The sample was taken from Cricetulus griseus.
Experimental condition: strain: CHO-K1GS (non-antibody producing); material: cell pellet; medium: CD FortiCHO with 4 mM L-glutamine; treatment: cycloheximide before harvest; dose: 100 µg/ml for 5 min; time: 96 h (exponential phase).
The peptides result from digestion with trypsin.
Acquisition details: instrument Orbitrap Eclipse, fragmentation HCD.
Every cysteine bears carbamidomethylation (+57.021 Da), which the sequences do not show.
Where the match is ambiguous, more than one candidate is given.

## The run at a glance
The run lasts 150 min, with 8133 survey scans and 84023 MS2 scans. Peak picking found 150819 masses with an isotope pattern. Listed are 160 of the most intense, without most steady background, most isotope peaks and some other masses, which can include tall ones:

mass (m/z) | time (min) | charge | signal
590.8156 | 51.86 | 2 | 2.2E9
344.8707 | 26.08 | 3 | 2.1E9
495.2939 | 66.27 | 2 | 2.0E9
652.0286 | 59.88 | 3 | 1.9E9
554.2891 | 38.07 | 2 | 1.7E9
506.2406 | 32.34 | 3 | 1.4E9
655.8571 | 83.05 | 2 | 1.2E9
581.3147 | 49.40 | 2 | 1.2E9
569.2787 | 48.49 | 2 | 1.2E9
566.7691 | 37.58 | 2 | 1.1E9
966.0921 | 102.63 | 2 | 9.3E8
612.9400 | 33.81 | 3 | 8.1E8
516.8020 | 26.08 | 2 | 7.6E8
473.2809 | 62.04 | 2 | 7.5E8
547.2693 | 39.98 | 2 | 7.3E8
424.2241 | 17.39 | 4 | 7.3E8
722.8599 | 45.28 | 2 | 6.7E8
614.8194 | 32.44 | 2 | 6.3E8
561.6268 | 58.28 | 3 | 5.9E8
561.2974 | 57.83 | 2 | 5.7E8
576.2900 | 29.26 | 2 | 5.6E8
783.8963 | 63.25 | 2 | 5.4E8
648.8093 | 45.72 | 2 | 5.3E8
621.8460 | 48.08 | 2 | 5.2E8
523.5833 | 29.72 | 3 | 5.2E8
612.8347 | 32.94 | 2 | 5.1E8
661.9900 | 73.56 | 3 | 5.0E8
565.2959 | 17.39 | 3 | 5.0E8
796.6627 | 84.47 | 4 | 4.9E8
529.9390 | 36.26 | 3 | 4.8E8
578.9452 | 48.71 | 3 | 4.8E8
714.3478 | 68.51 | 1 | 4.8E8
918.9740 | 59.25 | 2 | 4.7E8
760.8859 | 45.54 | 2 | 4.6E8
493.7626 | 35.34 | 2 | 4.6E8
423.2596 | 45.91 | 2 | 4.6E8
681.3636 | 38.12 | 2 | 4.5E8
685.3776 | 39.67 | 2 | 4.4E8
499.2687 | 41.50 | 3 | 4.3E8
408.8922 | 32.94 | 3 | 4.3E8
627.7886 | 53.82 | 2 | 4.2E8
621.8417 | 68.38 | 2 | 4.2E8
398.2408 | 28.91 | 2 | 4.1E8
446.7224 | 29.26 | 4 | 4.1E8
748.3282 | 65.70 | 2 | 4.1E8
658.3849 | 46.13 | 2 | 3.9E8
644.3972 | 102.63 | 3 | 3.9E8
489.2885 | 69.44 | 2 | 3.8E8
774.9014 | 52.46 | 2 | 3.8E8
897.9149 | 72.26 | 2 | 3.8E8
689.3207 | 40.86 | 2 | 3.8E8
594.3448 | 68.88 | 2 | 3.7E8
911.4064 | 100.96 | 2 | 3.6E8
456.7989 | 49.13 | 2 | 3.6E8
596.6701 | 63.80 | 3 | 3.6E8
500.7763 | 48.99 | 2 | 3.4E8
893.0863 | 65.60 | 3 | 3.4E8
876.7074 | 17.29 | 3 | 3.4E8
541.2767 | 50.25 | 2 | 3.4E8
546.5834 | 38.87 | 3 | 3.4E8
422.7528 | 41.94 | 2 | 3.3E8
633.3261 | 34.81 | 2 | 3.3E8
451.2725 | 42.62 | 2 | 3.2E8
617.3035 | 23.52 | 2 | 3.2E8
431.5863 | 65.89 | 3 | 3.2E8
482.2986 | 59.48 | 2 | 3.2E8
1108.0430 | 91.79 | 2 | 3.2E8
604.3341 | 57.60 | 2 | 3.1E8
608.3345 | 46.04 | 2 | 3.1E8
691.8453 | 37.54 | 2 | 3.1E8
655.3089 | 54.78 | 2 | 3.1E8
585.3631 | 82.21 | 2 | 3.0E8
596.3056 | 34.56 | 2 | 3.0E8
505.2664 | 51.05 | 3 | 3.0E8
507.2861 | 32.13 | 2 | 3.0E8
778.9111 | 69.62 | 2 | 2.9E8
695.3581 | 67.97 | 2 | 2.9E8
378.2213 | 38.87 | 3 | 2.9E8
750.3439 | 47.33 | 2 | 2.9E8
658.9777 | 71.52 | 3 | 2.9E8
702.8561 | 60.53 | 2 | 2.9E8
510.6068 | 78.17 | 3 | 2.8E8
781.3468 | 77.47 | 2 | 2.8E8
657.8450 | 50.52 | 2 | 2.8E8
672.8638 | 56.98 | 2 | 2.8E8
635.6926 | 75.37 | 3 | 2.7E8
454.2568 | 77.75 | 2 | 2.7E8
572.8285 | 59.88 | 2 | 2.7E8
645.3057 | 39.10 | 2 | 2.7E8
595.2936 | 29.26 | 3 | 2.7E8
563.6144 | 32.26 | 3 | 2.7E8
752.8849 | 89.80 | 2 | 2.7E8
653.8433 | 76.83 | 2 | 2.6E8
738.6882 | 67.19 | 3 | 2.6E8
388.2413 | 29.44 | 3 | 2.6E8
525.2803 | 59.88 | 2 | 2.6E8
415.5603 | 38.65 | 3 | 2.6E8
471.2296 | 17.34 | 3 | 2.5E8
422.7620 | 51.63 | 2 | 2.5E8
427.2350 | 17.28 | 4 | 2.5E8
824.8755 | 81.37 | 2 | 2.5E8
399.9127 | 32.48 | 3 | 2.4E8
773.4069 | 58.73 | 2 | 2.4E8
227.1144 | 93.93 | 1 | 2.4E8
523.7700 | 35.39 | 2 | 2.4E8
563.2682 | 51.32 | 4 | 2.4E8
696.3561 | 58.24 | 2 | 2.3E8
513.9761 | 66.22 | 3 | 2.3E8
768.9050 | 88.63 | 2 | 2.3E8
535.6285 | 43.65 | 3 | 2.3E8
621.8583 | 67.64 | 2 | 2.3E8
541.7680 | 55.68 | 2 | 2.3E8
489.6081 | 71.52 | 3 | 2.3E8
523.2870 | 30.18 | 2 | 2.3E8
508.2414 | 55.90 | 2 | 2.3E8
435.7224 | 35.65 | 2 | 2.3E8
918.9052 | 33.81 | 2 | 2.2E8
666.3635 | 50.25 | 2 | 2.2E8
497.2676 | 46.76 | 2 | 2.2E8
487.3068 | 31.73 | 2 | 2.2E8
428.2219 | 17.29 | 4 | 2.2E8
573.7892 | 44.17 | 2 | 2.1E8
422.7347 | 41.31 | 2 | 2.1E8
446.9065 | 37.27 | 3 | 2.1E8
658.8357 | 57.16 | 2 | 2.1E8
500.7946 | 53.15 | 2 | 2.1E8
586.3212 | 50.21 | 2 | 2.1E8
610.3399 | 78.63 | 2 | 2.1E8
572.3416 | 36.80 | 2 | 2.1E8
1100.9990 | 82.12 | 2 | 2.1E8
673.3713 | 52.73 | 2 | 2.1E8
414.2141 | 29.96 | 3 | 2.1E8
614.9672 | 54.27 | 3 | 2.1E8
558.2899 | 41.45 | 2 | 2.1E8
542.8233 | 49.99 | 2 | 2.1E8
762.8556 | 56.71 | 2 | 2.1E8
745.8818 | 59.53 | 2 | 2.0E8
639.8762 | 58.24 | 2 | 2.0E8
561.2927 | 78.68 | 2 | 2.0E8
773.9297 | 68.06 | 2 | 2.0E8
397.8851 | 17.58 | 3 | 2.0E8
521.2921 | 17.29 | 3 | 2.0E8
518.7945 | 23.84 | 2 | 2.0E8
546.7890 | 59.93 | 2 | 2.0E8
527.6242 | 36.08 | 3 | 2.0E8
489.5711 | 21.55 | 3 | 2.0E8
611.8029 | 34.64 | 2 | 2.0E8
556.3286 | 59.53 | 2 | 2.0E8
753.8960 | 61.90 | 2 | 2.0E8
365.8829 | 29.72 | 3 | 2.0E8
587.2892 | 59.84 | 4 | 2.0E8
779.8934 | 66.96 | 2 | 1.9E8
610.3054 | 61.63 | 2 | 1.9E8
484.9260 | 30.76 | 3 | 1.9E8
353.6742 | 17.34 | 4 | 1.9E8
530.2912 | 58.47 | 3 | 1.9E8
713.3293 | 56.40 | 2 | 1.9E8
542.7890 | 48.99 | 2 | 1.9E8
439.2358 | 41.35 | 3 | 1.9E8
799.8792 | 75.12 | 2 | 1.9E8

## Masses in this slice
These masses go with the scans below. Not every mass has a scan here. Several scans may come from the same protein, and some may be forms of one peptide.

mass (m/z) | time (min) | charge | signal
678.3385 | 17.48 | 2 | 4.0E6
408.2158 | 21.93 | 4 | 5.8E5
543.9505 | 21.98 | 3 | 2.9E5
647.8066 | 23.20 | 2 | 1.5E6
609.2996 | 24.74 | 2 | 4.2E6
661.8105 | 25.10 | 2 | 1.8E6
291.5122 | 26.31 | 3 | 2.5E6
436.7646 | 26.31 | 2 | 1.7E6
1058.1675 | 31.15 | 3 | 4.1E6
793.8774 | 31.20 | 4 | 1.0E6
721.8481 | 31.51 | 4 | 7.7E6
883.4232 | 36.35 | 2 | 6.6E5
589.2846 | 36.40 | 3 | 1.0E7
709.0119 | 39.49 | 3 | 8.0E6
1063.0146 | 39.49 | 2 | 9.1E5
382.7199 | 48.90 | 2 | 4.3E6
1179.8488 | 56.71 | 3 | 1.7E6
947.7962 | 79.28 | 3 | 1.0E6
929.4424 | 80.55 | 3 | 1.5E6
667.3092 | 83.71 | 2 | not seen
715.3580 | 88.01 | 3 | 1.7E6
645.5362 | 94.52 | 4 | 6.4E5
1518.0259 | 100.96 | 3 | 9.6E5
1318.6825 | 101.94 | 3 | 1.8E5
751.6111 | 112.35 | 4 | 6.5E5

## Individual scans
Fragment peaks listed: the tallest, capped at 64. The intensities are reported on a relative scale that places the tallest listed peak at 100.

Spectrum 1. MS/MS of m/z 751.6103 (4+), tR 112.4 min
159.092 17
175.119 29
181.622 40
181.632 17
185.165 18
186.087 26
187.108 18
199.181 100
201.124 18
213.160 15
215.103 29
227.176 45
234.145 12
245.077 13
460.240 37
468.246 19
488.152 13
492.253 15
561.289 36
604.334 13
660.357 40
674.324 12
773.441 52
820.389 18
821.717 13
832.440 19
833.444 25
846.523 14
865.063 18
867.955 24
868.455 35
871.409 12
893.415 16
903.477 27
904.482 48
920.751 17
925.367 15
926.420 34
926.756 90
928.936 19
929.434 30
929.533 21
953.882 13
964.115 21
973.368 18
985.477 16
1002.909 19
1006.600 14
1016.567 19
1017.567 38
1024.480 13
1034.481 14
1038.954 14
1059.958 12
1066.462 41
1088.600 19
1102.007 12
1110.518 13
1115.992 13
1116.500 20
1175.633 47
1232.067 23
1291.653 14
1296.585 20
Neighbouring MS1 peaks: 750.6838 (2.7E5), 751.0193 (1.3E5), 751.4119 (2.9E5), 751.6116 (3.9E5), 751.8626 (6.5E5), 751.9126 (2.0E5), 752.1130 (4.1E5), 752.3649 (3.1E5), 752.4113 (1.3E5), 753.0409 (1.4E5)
Matches:
1) ILGQEGDASYLASEISTWDGVIVTPSEK with a calcium ion in place of two protons (+37.947 Da); the site is not settled, weak
Protein: Interleukin enhancer-binding factor 2 (H671_1g1486, A0A061ILZ8), if the peptide is right
Ions assigned:
y4: 460.240
y5: 561.289
y6: 660.357
y7: 773.441
y9: 929.533
y16++: 893.415
y17++: 928.936
y18++: 985.477
y20++: 1110.518
y23++: 1232.067
y24++: 1296.585
b2: 227.176
b9: 871.409
b10: 1034.481
y20-NH3++: 1102.007
a2: 199.181
imm W: 159.092
y17++ 13C: 929.434

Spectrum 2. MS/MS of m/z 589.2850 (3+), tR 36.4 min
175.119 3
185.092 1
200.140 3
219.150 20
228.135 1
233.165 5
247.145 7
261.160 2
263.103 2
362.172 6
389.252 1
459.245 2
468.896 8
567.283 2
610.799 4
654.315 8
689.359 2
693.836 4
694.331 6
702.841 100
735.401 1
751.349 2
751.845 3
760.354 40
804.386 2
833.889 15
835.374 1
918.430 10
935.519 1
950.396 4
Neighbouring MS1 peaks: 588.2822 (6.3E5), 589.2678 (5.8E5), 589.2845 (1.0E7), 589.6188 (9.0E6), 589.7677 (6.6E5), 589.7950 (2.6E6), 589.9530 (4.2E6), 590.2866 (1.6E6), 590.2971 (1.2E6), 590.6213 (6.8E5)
Matches:
1) VFDPSSSENREETLR, very strong
Protein: Trans-Golgi network integral membrane protein 2 (Tgoln2, A0A9J7GGY1)
Ions assigned:
y1: 175.119
y3: 389.252
y7++: 459.245
y9++: 567.283
y10++: 610.799
y11++: 654.315
y12++: 702.841
y12+++: 468.896
y13++: 760.354
y14++: 833.889
b2: 247.145
b3: 362.172
y12-H2O++: 693.836
y12-NH3++: 694.331
y13-H2O++: 751.349
y13-NH3++: 751.845
a2: 219.150
internal PS: 185.092
internal FD: 263.103

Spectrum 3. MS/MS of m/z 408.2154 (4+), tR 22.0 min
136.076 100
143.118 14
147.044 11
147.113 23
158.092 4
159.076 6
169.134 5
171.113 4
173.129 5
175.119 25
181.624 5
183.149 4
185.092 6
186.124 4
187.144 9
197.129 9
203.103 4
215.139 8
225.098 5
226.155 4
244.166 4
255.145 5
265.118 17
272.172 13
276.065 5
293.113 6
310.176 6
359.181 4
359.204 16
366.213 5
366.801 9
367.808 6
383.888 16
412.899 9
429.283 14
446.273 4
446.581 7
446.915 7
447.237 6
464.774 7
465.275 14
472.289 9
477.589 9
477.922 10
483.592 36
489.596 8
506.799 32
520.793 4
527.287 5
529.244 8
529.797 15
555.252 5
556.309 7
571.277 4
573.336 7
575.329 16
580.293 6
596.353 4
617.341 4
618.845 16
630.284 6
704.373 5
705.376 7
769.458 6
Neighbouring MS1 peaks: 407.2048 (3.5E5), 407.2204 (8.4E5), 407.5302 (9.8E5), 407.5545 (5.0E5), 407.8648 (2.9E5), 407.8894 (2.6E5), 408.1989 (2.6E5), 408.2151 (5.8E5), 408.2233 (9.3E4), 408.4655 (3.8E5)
Matches:
1) YETSHSRPVTLSPR, very strong
Protein: E3 ubiquitin-protein ligase MIB2 (H671_2g6797, A0A061ICM2)
Ions assigned:
y1: 175.119
y2: 272.172
y3: 359.204
y4: 472.289
y5: 573.336
y7: 769.458
y9++: 506.799
y10++: 575.329
y10+++: 383.888
y11++: 618.845
y11+++: 412.899
y12+++: 446.581
y13+++: 489.596
b2: 293.113
y1-NH3: 158.092
y2-NH3: 255.145
y5-NH3: 556.309
a2: 265.118
internal PV-CO: 169.134
internal SP: 185.092
internal TL-CO: 187.144
internal PV: 197.129
internal TL: 215.139
internal SH: 225.098
imm Y: 136.076
y12+++ 13C: 446.915

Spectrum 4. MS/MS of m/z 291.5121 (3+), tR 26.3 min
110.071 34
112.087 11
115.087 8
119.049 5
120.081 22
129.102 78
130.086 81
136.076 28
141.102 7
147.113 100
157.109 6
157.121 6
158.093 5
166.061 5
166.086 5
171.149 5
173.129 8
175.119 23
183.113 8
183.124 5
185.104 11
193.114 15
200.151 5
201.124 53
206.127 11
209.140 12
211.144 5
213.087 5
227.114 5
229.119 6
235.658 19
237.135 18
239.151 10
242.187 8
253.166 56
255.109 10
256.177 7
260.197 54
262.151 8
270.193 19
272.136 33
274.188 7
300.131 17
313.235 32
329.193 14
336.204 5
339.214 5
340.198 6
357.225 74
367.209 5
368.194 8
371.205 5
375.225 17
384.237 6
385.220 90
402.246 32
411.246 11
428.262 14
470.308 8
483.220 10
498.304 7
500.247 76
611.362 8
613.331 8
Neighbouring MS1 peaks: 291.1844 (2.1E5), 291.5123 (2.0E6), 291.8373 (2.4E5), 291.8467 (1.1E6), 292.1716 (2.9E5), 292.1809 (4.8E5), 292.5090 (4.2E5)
Matches:
1) IRDIDLK, strong
Protein: Serine/arginine-rich splicing factor 1 (A0A8C2L9D1)
Ions assigned:
y1: 147.113
y2: 260.197
y3: 375.225
b2: 270.193
b3: 385.220
b3++: 193.114
b4: 498.304
b5: 613.331
y1-H2O: 129.102
y1-NH3: 130.086
y2-H2O: 242.187
b2-NH3: 253.166
b3-H2O: 367.209
b3-NH3: 368.194
a3: 357.225
a4: 470.308
internal DI-CO: 201.124
internal DI: 229.119
internal RD: 272.136
internal RDID: 500.247
imm R-NH3: 112.087

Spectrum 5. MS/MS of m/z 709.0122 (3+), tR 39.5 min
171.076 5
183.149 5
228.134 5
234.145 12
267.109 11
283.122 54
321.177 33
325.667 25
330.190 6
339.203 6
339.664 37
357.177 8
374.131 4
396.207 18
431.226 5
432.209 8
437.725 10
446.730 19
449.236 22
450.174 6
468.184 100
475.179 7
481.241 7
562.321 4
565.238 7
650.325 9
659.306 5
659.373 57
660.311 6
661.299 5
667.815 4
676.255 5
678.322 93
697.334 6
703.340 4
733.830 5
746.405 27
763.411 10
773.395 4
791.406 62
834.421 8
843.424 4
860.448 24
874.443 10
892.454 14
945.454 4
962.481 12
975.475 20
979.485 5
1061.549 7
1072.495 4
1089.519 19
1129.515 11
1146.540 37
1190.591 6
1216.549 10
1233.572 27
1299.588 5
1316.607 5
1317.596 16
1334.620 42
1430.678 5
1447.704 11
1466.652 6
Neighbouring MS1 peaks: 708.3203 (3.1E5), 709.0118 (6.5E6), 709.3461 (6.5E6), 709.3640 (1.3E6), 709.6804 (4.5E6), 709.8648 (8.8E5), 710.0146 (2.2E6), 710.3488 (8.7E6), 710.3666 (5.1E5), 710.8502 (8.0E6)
Matches:
1) HESNPLITSGNDNSPIQSSK, very strong
Protein: Trans-Golgi network integral membrane protein 2 (Tgoln2, A0A9J7GGY1)
Ions assigned:
y2: 234.145
y3: 321.177
y4: 449.236
y5: 562.321
y6: 659.373
y6++: 330.190
y7: 746.405
y8: 860.448
y9: 975.475
y10: 1089.519
y11: 1146.540
y12: 1233.572
y13: 1334.620
y13++: 667.815
y14: 1447.704
b2: 267.109
b4: 468.184
b5: 565.238
b5++: 283.122
b6: 678.322
b6++: 339.664
b7: 791.406
b7++: 396.207
b8: 892.454
b8++: 446.730
b9: 979.485
b14: 1466.652
b14++: 733.830
y4-H2O: 431.226
y4-NH3: 432.209
y8-NH3: 843.424
y10-NH3: 1072.495
y11-NH3: 1129.515
y12-NH3: 1216.549
y13-H2O: 1316.607
y13-NH3: 1317.596
y13-NH3++: 659.306
y14-NH3: 1430.678
b4-H2O: 450.174
b6-H2O: 660.311
b6-NH3: 661.299
b7-H2O: 773.395
b8-H2O: 874.443
b8-H2O++: 437.725
b9-H2O++: 481.241
a6: 650.325
a7: 763.411
precursor-NH3+++: 703.340
internal PIQ: 339.203
internal SGND: 374.131

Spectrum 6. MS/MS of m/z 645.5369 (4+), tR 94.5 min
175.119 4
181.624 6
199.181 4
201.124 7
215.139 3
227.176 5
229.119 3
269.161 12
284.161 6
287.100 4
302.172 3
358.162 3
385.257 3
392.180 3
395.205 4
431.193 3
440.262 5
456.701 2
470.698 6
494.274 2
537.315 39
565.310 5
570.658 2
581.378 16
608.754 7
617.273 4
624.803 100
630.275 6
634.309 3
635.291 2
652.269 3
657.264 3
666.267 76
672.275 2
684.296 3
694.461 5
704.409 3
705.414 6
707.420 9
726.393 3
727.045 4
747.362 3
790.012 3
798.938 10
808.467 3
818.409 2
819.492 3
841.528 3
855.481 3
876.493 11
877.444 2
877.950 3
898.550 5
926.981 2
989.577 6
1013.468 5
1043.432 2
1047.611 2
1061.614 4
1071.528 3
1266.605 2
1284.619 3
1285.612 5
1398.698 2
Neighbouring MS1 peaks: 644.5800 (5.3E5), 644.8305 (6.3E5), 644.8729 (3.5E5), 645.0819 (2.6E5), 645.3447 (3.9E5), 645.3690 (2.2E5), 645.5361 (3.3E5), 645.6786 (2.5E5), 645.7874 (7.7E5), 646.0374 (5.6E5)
Matches:
1) GGPPFAFVEFEDPRDAEDAVYGR with a calcium ion in place of two protons (+37.947 Da) (unlocalised), weak
Protein: Serine/arginine-rich splicing factor 1 (A0A8C2L9D1), if the peptide is right
Ions assigned:
y1: 175.119
y3: 395.205
y4: 494.274
y5: 565.310
y11++: 624.803
y20+++: 790.012
b19++: 1043.432
internal PRDAED: 684.296

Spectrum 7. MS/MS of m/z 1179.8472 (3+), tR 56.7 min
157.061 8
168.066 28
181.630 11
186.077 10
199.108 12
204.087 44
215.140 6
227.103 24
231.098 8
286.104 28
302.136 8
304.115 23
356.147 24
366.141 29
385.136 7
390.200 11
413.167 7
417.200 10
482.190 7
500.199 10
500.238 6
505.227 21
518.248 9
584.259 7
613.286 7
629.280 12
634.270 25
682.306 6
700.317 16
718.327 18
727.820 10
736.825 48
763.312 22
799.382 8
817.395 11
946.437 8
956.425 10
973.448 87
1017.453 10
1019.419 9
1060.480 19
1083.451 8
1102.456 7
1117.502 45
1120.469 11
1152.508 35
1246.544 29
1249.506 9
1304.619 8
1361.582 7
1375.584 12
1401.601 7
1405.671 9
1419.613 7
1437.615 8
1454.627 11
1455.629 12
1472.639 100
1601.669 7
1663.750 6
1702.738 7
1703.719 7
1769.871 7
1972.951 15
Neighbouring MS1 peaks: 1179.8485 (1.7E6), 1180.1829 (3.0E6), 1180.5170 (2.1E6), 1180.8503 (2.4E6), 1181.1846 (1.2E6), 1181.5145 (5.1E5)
Matches:
1) SSELTEAVETKETEEGDTEPEEGSPLEEDNEK, very strong
Protein: Trans-Golgi network integral membrane protein 2 (Tgoln2, A0A9J7GGY1)
Ions assigned:
y3: 390.200
y4: 505.227
y5: 634.270
y6: 763.312
y8: 973.448
y9: 1060.480
y10: 1117.502
y11: 1246.544
y12: 1375.584
y13: 1472.639
y13++: 736.825
y14: 1601.669
y15: 1702.738
b3: 304.115
b4: 417.200
b5: 518.248
b7: 718.327
b8: 817.395
b9: 946.437
b12: 1304.619
b13: 1405.671
b15: 1663.750
y8-NH3: 956.425
y13-H2O: 1454.627
y13-H2O++: 727.820
y25-H2O++: 1401.601
y26-NH3++: 1437.615
b2-H2O: 157.061
b3-H2O: 286.104
b5-H2O: 500.238
b6-H2O: 629.280
b7-H2O: 700.317
b8-H2O: 799.382
internal EP-CO: 199.108
internal LT: 215.140
internal EP: 227.103
internal TE: 231.098
internal TEA: 302.136
internal EPE: 356.147
internal PEEG: 413.167
internal PEEGS: 500.199
internal PLEED: 584.259
y13-H2O 13C: 1455.629

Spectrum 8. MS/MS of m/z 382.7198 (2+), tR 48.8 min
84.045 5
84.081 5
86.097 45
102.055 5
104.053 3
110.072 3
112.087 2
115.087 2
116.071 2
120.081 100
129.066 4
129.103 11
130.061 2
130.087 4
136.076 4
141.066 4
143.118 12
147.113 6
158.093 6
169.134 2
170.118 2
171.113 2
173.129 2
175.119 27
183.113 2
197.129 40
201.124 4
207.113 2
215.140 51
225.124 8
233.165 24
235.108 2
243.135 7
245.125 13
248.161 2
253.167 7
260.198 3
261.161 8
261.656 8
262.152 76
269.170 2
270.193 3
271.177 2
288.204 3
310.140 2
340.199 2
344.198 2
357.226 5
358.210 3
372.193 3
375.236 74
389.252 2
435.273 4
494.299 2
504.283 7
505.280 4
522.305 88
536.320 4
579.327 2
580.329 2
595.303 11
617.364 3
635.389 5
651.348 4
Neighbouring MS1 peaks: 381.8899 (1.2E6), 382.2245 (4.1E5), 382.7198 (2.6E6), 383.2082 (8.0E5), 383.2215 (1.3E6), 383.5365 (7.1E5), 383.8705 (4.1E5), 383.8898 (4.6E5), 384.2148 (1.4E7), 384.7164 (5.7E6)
Matches:
1) FLDKGGK, strong
Protein: Amine oxidase (LOC100771382, G3HB75)
Ions assigned:
y1: 147.113
y4: 389.252
y6: 617.364
b2: 261.161
b4: 504.283
y1-H2O: 129.103
y1-NH3: 130.087
a2: 233.165
imm K-NH3: 84.081
imm L/I: 86.097
imm F: 120.081

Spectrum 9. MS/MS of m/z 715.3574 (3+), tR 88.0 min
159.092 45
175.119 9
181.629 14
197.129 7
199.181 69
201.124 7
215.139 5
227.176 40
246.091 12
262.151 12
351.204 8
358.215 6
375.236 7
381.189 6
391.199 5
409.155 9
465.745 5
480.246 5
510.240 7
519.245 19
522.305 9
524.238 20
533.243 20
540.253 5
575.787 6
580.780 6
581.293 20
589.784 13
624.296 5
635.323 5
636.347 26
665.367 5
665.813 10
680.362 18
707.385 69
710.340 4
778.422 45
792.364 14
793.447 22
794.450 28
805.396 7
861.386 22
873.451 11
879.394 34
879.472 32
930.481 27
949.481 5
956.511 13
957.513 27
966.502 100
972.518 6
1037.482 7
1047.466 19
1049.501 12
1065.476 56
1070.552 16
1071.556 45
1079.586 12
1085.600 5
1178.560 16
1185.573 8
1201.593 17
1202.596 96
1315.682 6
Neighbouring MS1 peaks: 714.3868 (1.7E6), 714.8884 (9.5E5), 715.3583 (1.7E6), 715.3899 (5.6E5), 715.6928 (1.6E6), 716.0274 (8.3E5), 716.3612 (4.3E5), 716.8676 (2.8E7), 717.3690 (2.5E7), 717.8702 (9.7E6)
Matches:
1) VGSHPEGGASWLSTAANFLSR, very strong
Protein: Armadillo repeat-containing protein 1 (LOC100772139, A0A8C2LRR0)
Ions assigned:
y1: 175.119
y2: 262.151
y3: 375.236
y4: 522.305
y5: 636.347
y6: 707.385
y7: 778.422
y8: 879.472
y9: 966.502
y10: 1079.586
b4: 381.189
b9: 792.364
b10: 879.394
b11: 1065.476
b11++: 533.243
b12: 1178.560
b12++: 589.784
y9-NH3: 949.481
b10-H2O: 861.386
b11-H2O: 1047.466
b11-H2O++: 524.238
b12-H2O++: 580.780
b13-H2O++: 624.296
b15-H2O++: 710.340
a11: 1037.482
internal LS: 201.124
imm W: 159.092
Further peaks fit a co-eluting peptide: LIMNYLVTEGFK, 2+, precursor 714.39. Ions: b2 227.176, y3 351.204, b3 358.215, y4 480.246, y5 581.293, b5 635.323, y6 680.362, y7 793.447, y8 956.511, y9 1070.552, y10 1201.593

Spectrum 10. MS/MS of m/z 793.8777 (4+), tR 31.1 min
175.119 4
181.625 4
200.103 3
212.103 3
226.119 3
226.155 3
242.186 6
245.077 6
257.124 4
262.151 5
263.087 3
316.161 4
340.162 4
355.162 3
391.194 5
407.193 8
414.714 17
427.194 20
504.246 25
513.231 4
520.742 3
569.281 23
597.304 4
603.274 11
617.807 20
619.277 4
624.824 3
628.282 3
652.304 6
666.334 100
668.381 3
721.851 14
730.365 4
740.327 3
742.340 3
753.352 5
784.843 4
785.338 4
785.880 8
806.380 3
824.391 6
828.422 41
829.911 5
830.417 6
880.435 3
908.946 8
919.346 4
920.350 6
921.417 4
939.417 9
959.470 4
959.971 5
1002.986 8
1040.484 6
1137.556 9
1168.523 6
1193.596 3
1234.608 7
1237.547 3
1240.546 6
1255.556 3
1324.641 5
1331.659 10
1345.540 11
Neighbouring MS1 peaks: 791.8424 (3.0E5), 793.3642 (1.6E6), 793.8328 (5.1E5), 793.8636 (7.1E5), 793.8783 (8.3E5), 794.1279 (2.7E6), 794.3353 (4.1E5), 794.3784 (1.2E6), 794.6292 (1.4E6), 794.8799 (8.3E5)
Matches:
1) SPNQPQTADTQSTGTAQQPPPPDPKPDESR, very strong
Protein: Trans-Golgi network integral membrane protein 2 (Tgoln2, A0A9J7GGY1)
Ions assigned:
y1: 175.119
y2: 262.151
y3: 391.194
y5: 603.274
y7: 828.422
y7++: 414.714
y10: 1137.556
y10++: 569.281
y11: 1234.608
y11++: 617.807
y12: 1331.659
y12++: 666.334
y13++: 730.365
y15++: 829.911
y16++: 880.435
y17++: 908.946
y18++: 959.470
y19++: 1002.986
b4: 427.194
b6: 652.304
b7: 753.352
b8: 824.391
b9: 939.417
b11: 1168.523
b12: 1255.556
y13-NH3++: 721.851
y14-NH3++: 785.880
b8-H2O: 806.380
b12-H2O: 1237.547
internal AQ: 200.103
internal PN: 212.103
internal QP: 226.119
internal PK: 226.155
internal DE: 245.077
internal QQ: 257.124
internal PNQ: 340.162
internal PPPD: 407.193
internal PPPPD: 504.246
internal PQTAD: 513.231
y15++ 13C: 830.417
y18++ 13C: 959.971

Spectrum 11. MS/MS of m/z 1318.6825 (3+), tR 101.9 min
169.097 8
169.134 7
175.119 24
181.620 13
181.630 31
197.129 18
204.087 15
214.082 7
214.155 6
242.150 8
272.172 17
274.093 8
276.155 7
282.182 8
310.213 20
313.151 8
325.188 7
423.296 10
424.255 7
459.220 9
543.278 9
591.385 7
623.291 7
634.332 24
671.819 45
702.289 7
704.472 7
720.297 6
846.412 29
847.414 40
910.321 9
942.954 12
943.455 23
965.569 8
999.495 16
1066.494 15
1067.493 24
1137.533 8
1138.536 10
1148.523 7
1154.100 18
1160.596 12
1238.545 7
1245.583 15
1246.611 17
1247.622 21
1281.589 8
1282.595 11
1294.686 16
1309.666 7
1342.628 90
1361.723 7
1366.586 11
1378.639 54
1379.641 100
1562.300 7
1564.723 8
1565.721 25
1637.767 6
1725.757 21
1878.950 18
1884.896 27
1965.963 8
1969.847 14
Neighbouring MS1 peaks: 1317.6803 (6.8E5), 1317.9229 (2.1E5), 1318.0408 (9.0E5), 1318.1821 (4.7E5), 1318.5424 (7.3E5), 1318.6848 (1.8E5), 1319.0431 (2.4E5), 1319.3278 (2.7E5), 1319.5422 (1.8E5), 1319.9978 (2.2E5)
Matches: unidentified
Part of the spectrum fits: DGSDYEGWCWPGSAGYPDFTNPR, 2+, precursor 1317.54. Ions: y1 175.119, y2 272.172, y5 634.332, y7 846.412, b8 910.321, y9 1066.494, y10 1137.533, y12 1281.589, y13 1378.639, y14 1564.723

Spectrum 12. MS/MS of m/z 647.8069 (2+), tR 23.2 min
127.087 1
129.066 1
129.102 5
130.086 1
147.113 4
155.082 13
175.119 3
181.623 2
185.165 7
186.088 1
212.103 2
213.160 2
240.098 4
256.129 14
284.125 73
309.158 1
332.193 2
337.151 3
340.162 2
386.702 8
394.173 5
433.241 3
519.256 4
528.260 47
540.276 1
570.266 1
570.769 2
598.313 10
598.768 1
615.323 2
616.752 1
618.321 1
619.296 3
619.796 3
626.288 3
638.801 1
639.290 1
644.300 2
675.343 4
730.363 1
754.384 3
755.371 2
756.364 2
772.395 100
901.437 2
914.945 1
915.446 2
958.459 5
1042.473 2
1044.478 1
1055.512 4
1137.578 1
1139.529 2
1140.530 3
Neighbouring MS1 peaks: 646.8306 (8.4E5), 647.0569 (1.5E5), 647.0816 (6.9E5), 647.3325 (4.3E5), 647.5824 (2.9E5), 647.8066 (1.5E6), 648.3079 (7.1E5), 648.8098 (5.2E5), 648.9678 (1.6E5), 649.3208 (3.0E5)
Matches:
1) (pyro)-QQPGEPGGQTGQK, very strong
Protein: Trans-Golgi network integral membrane protein 2 (Tgoln2, A0A9J7GGY1)
Ions assigned:
y1: 147.113
y3: 332.193
y4: 433.241
y6: 618.321
y7: 675.343
y8: 772.395
y8++: 386.702
y9: 901.437
y10: 958.459
y11: 1055.512
y11++: 528.260
b2: 240.098
b3: 337.151
b4: 394.173
y1-H2O: 129.102
y1-NH3: 130.086
y8-H2O: 754.384
y8-NH3: 755.371
y11-H2O++: 519.256
a2: 212.103
a3: 309.158
precursor-H2O++: 638.801
precursor-NH3++: 639.290
internal PG-CO: 127.087
internal PG: 155.082
internal GQ: 186.088
internal PGE: 284.125
internal PGGQ: 340.162

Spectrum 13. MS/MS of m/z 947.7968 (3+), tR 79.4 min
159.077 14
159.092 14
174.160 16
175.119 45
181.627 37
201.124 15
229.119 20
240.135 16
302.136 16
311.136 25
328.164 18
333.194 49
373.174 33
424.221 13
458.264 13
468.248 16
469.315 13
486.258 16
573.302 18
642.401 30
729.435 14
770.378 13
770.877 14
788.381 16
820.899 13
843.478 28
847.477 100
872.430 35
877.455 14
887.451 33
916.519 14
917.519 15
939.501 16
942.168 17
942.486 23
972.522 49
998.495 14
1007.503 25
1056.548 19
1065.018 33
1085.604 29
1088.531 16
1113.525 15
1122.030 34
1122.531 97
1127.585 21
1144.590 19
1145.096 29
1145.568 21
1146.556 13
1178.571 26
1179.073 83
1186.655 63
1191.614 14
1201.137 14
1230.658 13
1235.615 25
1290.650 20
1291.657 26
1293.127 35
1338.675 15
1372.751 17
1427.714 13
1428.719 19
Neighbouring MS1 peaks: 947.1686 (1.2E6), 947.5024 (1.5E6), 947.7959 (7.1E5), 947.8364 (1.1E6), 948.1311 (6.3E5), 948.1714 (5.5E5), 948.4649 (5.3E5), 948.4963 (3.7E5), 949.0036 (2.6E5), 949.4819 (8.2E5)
Matches:
1) ASVDLLDDEGNTALHYAALGNQPEATR, strong
Protein: E3 ubiquitin-protein ligase MIB2 (H671_2g6797, A0A061ICM2)
Ions assigned:
y1: 175.119
y5: 573.302
y8: 872.430
y10: 1056.548
y11: 1127.585
y12: 1290.650
y13: 1427.714
y18++: 942.486
y21++: 1122.030
y22++: 1178.571
b2: 159.077
b4: 373.174
b5: 486.258
y19-NH3++: 998.495
y21-NH3++: 1113.525
b3-H2O: 240.135
b5-H2O: 468.248
a5: 458.264
internal SVD: 302.136
y12 13C: 1291.657
y13 13C: 1428.719

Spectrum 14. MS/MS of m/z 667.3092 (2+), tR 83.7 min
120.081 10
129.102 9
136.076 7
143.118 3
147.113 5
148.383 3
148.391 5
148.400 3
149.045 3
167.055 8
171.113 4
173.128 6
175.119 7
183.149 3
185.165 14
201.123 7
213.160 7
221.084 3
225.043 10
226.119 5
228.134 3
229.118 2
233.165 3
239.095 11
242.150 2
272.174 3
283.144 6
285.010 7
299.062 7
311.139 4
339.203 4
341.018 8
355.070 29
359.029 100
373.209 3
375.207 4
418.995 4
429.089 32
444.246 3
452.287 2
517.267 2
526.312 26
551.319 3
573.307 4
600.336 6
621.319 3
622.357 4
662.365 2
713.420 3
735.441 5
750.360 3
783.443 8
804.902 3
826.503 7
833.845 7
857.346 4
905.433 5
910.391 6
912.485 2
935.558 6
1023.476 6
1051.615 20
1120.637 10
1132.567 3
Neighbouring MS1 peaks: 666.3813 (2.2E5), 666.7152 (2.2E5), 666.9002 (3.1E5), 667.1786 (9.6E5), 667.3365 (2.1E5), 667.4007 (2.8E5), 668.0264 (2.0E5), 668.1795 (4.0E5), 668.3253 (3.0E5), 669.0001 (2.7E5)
Matches:
1) FYLCEMAFPR, strong
Protein: Interleukin enhancer-binding factor 2 (H671_1g1486, A0A061ILZ8)
Ions assigned:
y1: 175.119
y2: 272.174
y5: 621.319
y6: 750.360
y7: 910.391
y8: 1023.476
b2: 311.139
a2: 283.144
imm F: 120.081
imm Y: 136.076

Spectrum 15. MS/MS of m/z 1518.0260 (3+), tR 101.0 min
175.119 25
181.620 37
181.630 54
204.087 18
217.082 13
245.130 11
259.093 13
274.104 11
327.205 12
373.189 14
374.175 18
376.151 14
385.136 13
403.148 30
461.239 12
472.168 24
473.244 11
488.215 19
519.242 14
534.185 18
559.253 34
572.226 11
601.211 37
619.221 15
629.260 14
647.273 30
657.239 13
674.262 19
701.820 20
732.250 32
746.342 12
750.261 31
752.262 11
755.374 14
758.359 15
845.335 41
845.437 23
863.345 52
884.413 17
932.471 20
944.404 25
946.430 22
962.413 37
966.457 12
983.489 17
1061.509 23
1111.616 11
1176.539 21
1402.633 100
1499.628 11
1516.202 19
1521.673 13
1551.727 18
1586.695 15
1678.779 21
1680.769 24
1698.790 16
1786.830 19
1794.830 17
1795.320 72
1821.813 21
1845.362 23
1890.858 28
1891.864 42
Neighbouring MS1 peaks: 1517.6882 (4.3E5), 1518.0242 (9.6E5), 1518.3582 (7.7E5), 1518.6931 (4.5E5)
Matches:
1) SESGEEMLVPFQDAPVEVEEN(deam)TELPDYLPEDESPTKEQDK isolated at M+1, weak
2) SESGEEMLVPFQDAPVEVEENTELPDYLPEDESPTKEQDK isolated at M+2, weak
Either deamidation, or the instrument picked a heavier isotope.
Protein: Armadillo repeat-containing protein 1 (LOC100772139, A0A8C2LRR0)
Ions assigned (first sequence):
y4: 519.242
y7: 845.437
y8: 932.471
y9: 1061.509
y10: 1176.539
y12: 1402.633
y12++: 701.820
y13++: 758.359
y14: 1678.779
y16: 1890.858
y26++: 1516.202
y27++: 1551.727
y31++: 1795.320
b2: 217.082
b6: 619.221
b7: 750.261
b8: 863.345
b9: 962.413
b5-H2O: 472.168
b6-H2O: 601.211
b7-H2O: 732.250
b8-H2O: 845.335
b9-H2O: 944.404
internal ML: 245.130
internal EE: 259.093
internal ESG: 274.104
internal PTK: 327.205
internal PFQ: 373.189
internal EML: 374.175
internal PDY: 376.151
internal ESGE: 403.148
internal EMLV: 473.244
internal PFQD: 488.215
internal PFQDA: 559.253
y16 13C: 1891.864

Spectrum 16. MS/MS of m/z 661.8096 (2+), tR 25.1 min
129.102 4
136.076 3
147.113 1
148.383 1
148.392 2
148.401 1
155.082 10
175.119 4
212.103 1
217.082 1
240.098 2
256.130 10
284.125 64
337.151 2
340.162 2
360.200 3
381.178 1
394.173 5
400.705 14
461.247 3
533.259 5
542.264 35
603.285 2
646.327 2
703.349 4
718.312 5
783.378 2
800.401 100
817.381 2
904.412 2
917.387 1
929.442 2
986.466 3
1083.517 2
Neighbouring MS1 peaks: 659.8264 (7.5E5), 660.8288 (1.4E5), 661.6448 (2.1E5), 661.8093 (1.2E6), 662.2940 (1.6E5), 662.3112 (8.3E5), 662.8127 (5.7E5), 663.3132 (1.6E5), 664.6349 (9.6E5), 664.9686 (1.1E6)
Matches:
1) (pyro)-QQPGEPGGQTGQR, very strong
Protein: Trans-Golgi network integral membrane protein 2 (Tgoln2, A0A9J7GGY1)
Ions assigned:
y1: 175.119
y3: 360.200
y4: 461.247
y6: 646.327
y7: 703.349
y8: 800.401
y8++: 400.705
y9: 929.442
y10: 986.466
y11: 1083.517
y11++: 542.264
b2: 240.098
b3: 337.151
b4: 394.173
y8-NH3: 783.378
y11-H2O++: 533.259
a2: 212.103
internal PG: 155.082
internal PGE: 284.125
internal PGGQ: 340.162
internal PGEP: 381.178

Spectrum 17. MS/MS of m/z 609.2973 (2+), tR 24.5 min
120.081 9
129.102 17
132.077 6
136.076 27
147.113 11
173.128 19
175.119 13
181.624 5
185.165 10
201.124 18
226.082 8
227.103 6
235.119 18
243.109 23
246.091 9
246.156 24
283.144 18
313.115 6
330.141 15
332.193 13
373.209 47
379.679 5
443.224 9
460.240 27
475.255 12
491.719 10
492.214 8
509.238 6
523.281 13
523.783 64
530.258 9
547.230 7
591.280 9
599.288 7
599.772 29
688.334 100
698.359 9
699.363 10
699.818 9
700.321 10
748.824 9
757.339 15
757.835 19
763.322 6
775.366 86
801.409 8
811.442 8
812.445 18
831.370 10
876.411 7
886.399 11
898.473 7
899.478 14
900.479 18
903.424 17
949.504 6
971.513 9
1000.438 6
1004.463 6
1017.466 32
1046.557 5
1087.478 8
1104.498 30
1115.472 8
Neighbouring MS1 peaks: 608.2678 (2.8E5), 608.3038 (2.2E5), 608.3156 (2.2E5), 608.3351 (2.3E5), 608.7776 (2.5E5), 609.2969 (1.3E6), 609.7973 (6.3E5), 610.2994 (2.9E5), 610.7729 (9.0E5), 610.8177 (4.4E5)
Matches:
1) LSNQSPMSPEK, very strong
Protein: Trans-Golgi network integral membrane protein 2 (Tgoln2, A0A9J7GGY1)
Ions assigned:
y1: 147.113
y3: 373.209
y4: 460.240
y5: 591.280
y6: 688.334
y7: 775.366
y8: 903.424
y9: 1017.466
y9++: 509.238
y10: 1104.498
b2: 201.124
b4: 443.224
b5: 530.258
y1-H2O: 129.102
y8-NH3: 886.399
y9-NH3: 1000.438
y10-NH3: 1087.478
a2: 173.128
internal PE: 227.103
internal NQ: 243.109
internal SNQ: 330.141

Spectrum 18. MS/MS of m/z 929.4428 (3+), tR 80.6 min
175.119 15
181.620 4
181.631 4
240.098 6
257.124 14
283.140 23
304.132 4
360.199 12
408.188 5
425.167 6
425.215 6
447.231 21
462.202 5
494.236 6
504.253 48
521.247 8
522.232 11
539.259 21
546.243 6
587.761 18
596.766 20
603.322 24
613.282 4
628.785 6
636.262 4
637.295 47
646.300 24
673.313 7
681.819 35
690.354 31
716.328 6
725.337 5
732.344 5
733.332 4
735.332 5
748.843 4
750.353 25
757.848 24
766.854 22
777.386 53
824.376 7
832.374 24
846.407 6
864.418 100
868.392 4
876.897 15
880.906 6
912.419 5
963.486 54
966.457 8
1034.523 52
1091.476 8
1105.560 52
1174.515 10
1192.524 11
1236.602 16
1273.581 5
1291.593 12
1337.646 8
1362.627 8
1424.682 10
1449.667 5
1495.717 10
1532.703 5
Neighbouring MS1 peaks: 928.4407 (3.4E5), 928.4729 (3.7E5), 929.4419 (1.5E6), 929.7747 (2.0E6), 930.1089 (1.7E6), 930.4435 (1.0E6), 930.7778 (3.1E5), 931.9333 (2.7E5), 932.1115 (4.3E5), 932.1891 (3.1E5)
Matches:
1) QQPANPNPDETVASTMAAVSSSVGSGQR, very strong
Protein: Trans-Golgi network integral membrane protein 2 (Tgoln2, A0A9J7GGY1)
Ions assigned:
y1: 175.119
y3: 360.199
y4: 447.231
y5: 504.253
y6: 603.322
y7: 690.354
y8: 777.386
y9: 864.418
y10: 963.486
y11: 1034.523
y12: 1105.560
y13: 1236.602
y14: 1337.646
y15: 1424.682
y16: 1495.717
b2: 257.124
b4: 425.215
b5: 539.259
b7: 750.353
b10: 1091.476
b11: 1192.524
b12: 1291.593
b13: 1362.627
b14: 1449.667
y9-H2O: 846.407
b2-NH3: 240.098
b4-NH3: 408.188
b5-H2O: 521.247
b5-NH3: 522.232
b7-H2O: 732.344
b7-NH3: 733.332
b11-H2O: 1174.515
b12-H2O: 1273.581
b15-H2O: 1532.703
internal PAN: 283.140
internal TMA: 304.132
internal PANPN: 494.236
internal PDETVA: 613.282

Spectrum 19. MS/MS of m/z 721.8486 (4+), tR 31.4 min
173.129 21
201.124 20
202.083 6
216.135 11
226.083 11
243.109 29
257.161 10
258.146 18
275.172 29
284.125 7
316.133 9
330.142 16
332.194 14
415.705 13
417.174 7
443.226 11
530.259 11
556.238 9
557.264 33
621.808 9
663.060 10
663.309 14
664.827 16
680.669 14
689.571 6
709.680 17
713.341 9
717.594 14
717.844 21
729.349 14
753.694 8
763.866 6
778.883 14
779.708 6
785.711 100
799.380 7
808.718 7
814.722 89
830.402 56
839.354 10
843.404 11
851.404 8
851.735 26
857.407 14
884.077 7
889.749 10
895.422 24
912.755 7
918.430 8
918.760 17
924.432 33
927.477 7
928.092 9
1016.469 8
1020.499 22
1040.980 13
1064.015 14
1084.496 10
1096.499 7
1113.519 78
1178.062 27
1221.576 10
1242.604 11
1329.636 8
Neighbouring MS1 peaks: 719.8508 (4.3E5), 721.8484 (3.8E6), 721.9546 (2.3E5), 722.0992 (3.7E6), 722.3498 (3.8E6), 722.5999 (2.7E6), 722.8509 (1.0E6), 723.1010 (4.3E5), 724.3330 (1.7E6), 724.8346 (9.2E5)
Against scan 17, this peptide measures about 1666.79 Da heavier. Shared peaks include scan 17's b2, b4 and b5.
Matches:
1) LSNQSPMSPEKEVESKPGEPGGQTDQK, very strong
Protein: Trans-Golgi network integral membrane protein 2 (Tgoln2, A0A9J7GGY1)
Ions assigned:
y2: 275.172
y8: 830.402
y8++: 415.705
y10: 1016.469
y11: 1113.519
y11++: 557.264
y13++: 664.827
y14++: 729.349
y15++: 778.883
y16++: 843.404
y19++: 1020.499
y19+++: 680.669
y20++: 1064.015
y20+++: 709.680
y22++: 1178.062
y22+++: 785.711
y23++: 1221.576
y23+++: 814.722
y24+++: 857.407
y25+++: 895.422
y26+++: 924.432
b2: 201.124
b4: 443.226
b5: 530.259
y2-H2O: 257.161
y2-NH3: 258.146
y11-NH3: 1096.499
a2: 173.129
precursor-NH3++++: 717.594
internal SN: 202.083
internal SK: 216.135
internal NQ: 243.109
internal PGE: 284.125
internal SPM: 316.133
internal SNQ: 330.142
internal SNQS: 417.174
internal PGGQTD: 556.238
precursor-NH3++++ 13C: 717.844

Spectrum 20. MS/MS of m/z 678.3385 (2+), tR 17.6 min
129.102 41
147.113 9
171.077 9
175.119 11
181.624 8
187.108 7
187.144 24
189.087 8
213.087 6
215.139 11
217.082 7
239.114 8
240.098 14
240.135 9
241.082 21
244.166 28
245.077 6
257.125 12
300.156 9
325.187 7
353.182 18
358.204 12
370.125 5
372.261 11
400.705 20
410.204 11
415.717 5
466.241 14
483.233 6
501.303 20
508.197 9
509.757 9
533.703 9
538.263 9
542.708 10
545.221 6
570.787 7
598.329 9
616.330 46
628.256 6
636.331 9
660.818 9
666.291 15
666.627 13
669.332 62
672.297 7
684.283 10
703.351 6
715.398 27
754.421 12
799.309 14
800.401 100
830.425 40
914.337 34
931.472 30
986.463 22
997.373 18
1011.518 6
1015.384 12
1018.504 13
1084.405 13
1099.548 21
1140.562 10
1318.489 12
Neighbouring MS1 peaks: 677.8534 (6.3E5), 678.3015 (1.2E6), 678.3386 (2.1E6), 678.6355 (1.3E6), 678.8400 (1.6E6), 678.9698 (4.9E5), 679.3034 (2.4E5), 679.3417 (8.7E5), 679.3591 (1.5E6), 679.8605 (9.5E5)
Matches:
1) QQLGEPGGQTGQR, strong
Protein: Trans-Golgi network integral membrane protein 2 (Tgoln2, A0A9J7GGY1)
Ions assigned:
y1: 175.119
y7: 703.351
y8: 800.401
y8++: 400.705
y10: 986.463
y11: 1099.548
b2: 257.125
b2-H2O: 239.114
b2-NH3: 240.098
b3-NH3: 353.182
b4-NH3: 410.204
b5-H2O: 538.263
precursor-H2O++: 669.332
internal LGE: 300.156

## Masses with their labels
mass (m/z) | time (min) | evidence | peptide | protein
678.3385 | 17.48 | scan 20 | QQLGEPGGQTGQR | Tgoln2
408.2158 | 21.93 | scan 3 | YETSHSRPVTLSPR | E3 ubiquitin-protein ligase MIB2 (A0A061ICM2)
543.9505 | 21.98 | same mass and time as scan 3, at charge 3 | YETSHSRPVTLSPR | E3 ubiquitin-protein ligase MIB2 (A0A061ICM2)
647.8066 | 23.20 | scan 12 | (pyro)-QQPGEPGGQTGQK | Tgoln2
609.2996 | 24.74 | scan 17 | LSNQSPMSPEK | Tgoln2
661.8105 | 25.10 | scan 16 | (pyro)-QQPGEPGGQTGQR | Tgoln2
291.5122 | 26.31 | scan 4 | IRDIDLK | Serine/arginine-rich splicing factor 1 (A0A8C2L9D1)
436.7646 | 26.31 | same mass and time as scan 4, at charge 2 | IRDIDLK | Serine/arginine-rich splicing factor 1 (A0A8C2L9D1)
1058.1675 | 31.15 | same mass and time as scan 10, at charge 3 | SPNQPQTADTQSTGTAQQPPPPDPKPDESR | Tgoln2
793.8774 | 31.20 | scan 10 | SPNQPQTADTQSTGTAQQPPPPDPKPDESR | Tgoln2
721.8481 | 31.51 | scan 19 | LSNQSPMSPEKEVESKPGEPGGQTDQK | Tgoln2
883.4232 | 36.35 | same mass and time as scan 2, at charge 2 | VFDPSSSENREETLR | Tgoln2
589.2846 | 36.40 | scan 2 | VFDPSSSENREETLR | Tgoln2
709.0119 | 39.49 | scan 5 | HESNPLITSGNDNSPIQSSK | Tgoln2
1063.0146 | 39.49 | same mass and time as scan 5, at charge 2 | HESNPLITSGNDNSPIQSSK | Tgoln2
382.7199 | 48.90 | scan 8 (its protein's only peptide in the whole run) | FLDKGGK | Amine oxidase (G3HB75) (rests on one peptide)
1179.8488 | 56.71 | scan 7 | SSELTEAVETKETEEGDTEPEEGSPLEEDNEK | Tgoln2
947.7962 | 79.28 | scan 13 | ASVDLLDDEGNTALHYAALGNQPEATR | E3 ubiquitin-protein ligase MIB2 (A0A061ICM2)
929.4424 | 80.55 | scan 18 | QQPANPNPDETVASTMAAVSSSVGSGQR | Tgoln2
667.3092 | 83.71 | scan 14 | FYLCEMAFPR | Interleukin enhancer-binding factor 2 (A0A061ILZ8)
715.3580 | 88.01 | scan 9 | VGSHPEGGASWLSTAANFLSR | Armadillo repeat-containing protein 1 (A0A8C2LRR0)
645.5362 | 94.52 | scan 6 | GGPPFAFVEFEDPRDAEDAVYGR, carrying a calcium ion in place of two protons (+37.947 Da) at an undetermined site (only a guess) | Serine/arginine-rich splicing factor 1 (A0A8C2L9D1), if the peptide is right
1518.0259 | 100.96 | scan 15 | SESGEEMLVPFQDAPVEVEEN(deam)TELPDYLPEDESPTKEQDK isolated at M+1 (uncertain) | Armadillo repeat-containing protein 1 (A0A8C2LRR0)
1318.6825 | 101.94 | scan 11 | unlabelled | -
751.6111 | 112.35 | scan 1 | ILGQEGDASYLASEISTWDGVIVTPSEK with a calcium ion in place of two protons (+37.947 Da) (unlocalised) (only a guess) | Interleukin enhancer-binding factor 2 (A0A061ILZ8), if the peptide is right

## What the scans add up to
- Scans 2, 5, 7, 10, 12, 16, 17, 18, 19 and 20: 10 peptides of Trans-Golgi network integral membrane protein 2 (Tgoln2, A0A9J7GGY1). These scans cover residues 164-183, 186-212, 226-238, 278-290, 304-316, 369-396, 403-432 and 501-547 of its 624 residues.
- Scans 3 and 13: 2 peptides of E3 ubiquitin-protein ligase MIB2 (H671_2g6797, A0A061ICM2). These scans cover residues 133-146 and 489-515 of its 1349 residues.
- Scans 9 and 15: 2 peptides of Armadillo repeat-containing protein 1 (LOC100772139, A0A8C2LRR0). These scans cover residues 214-253 and 258-278 of its 282 residues.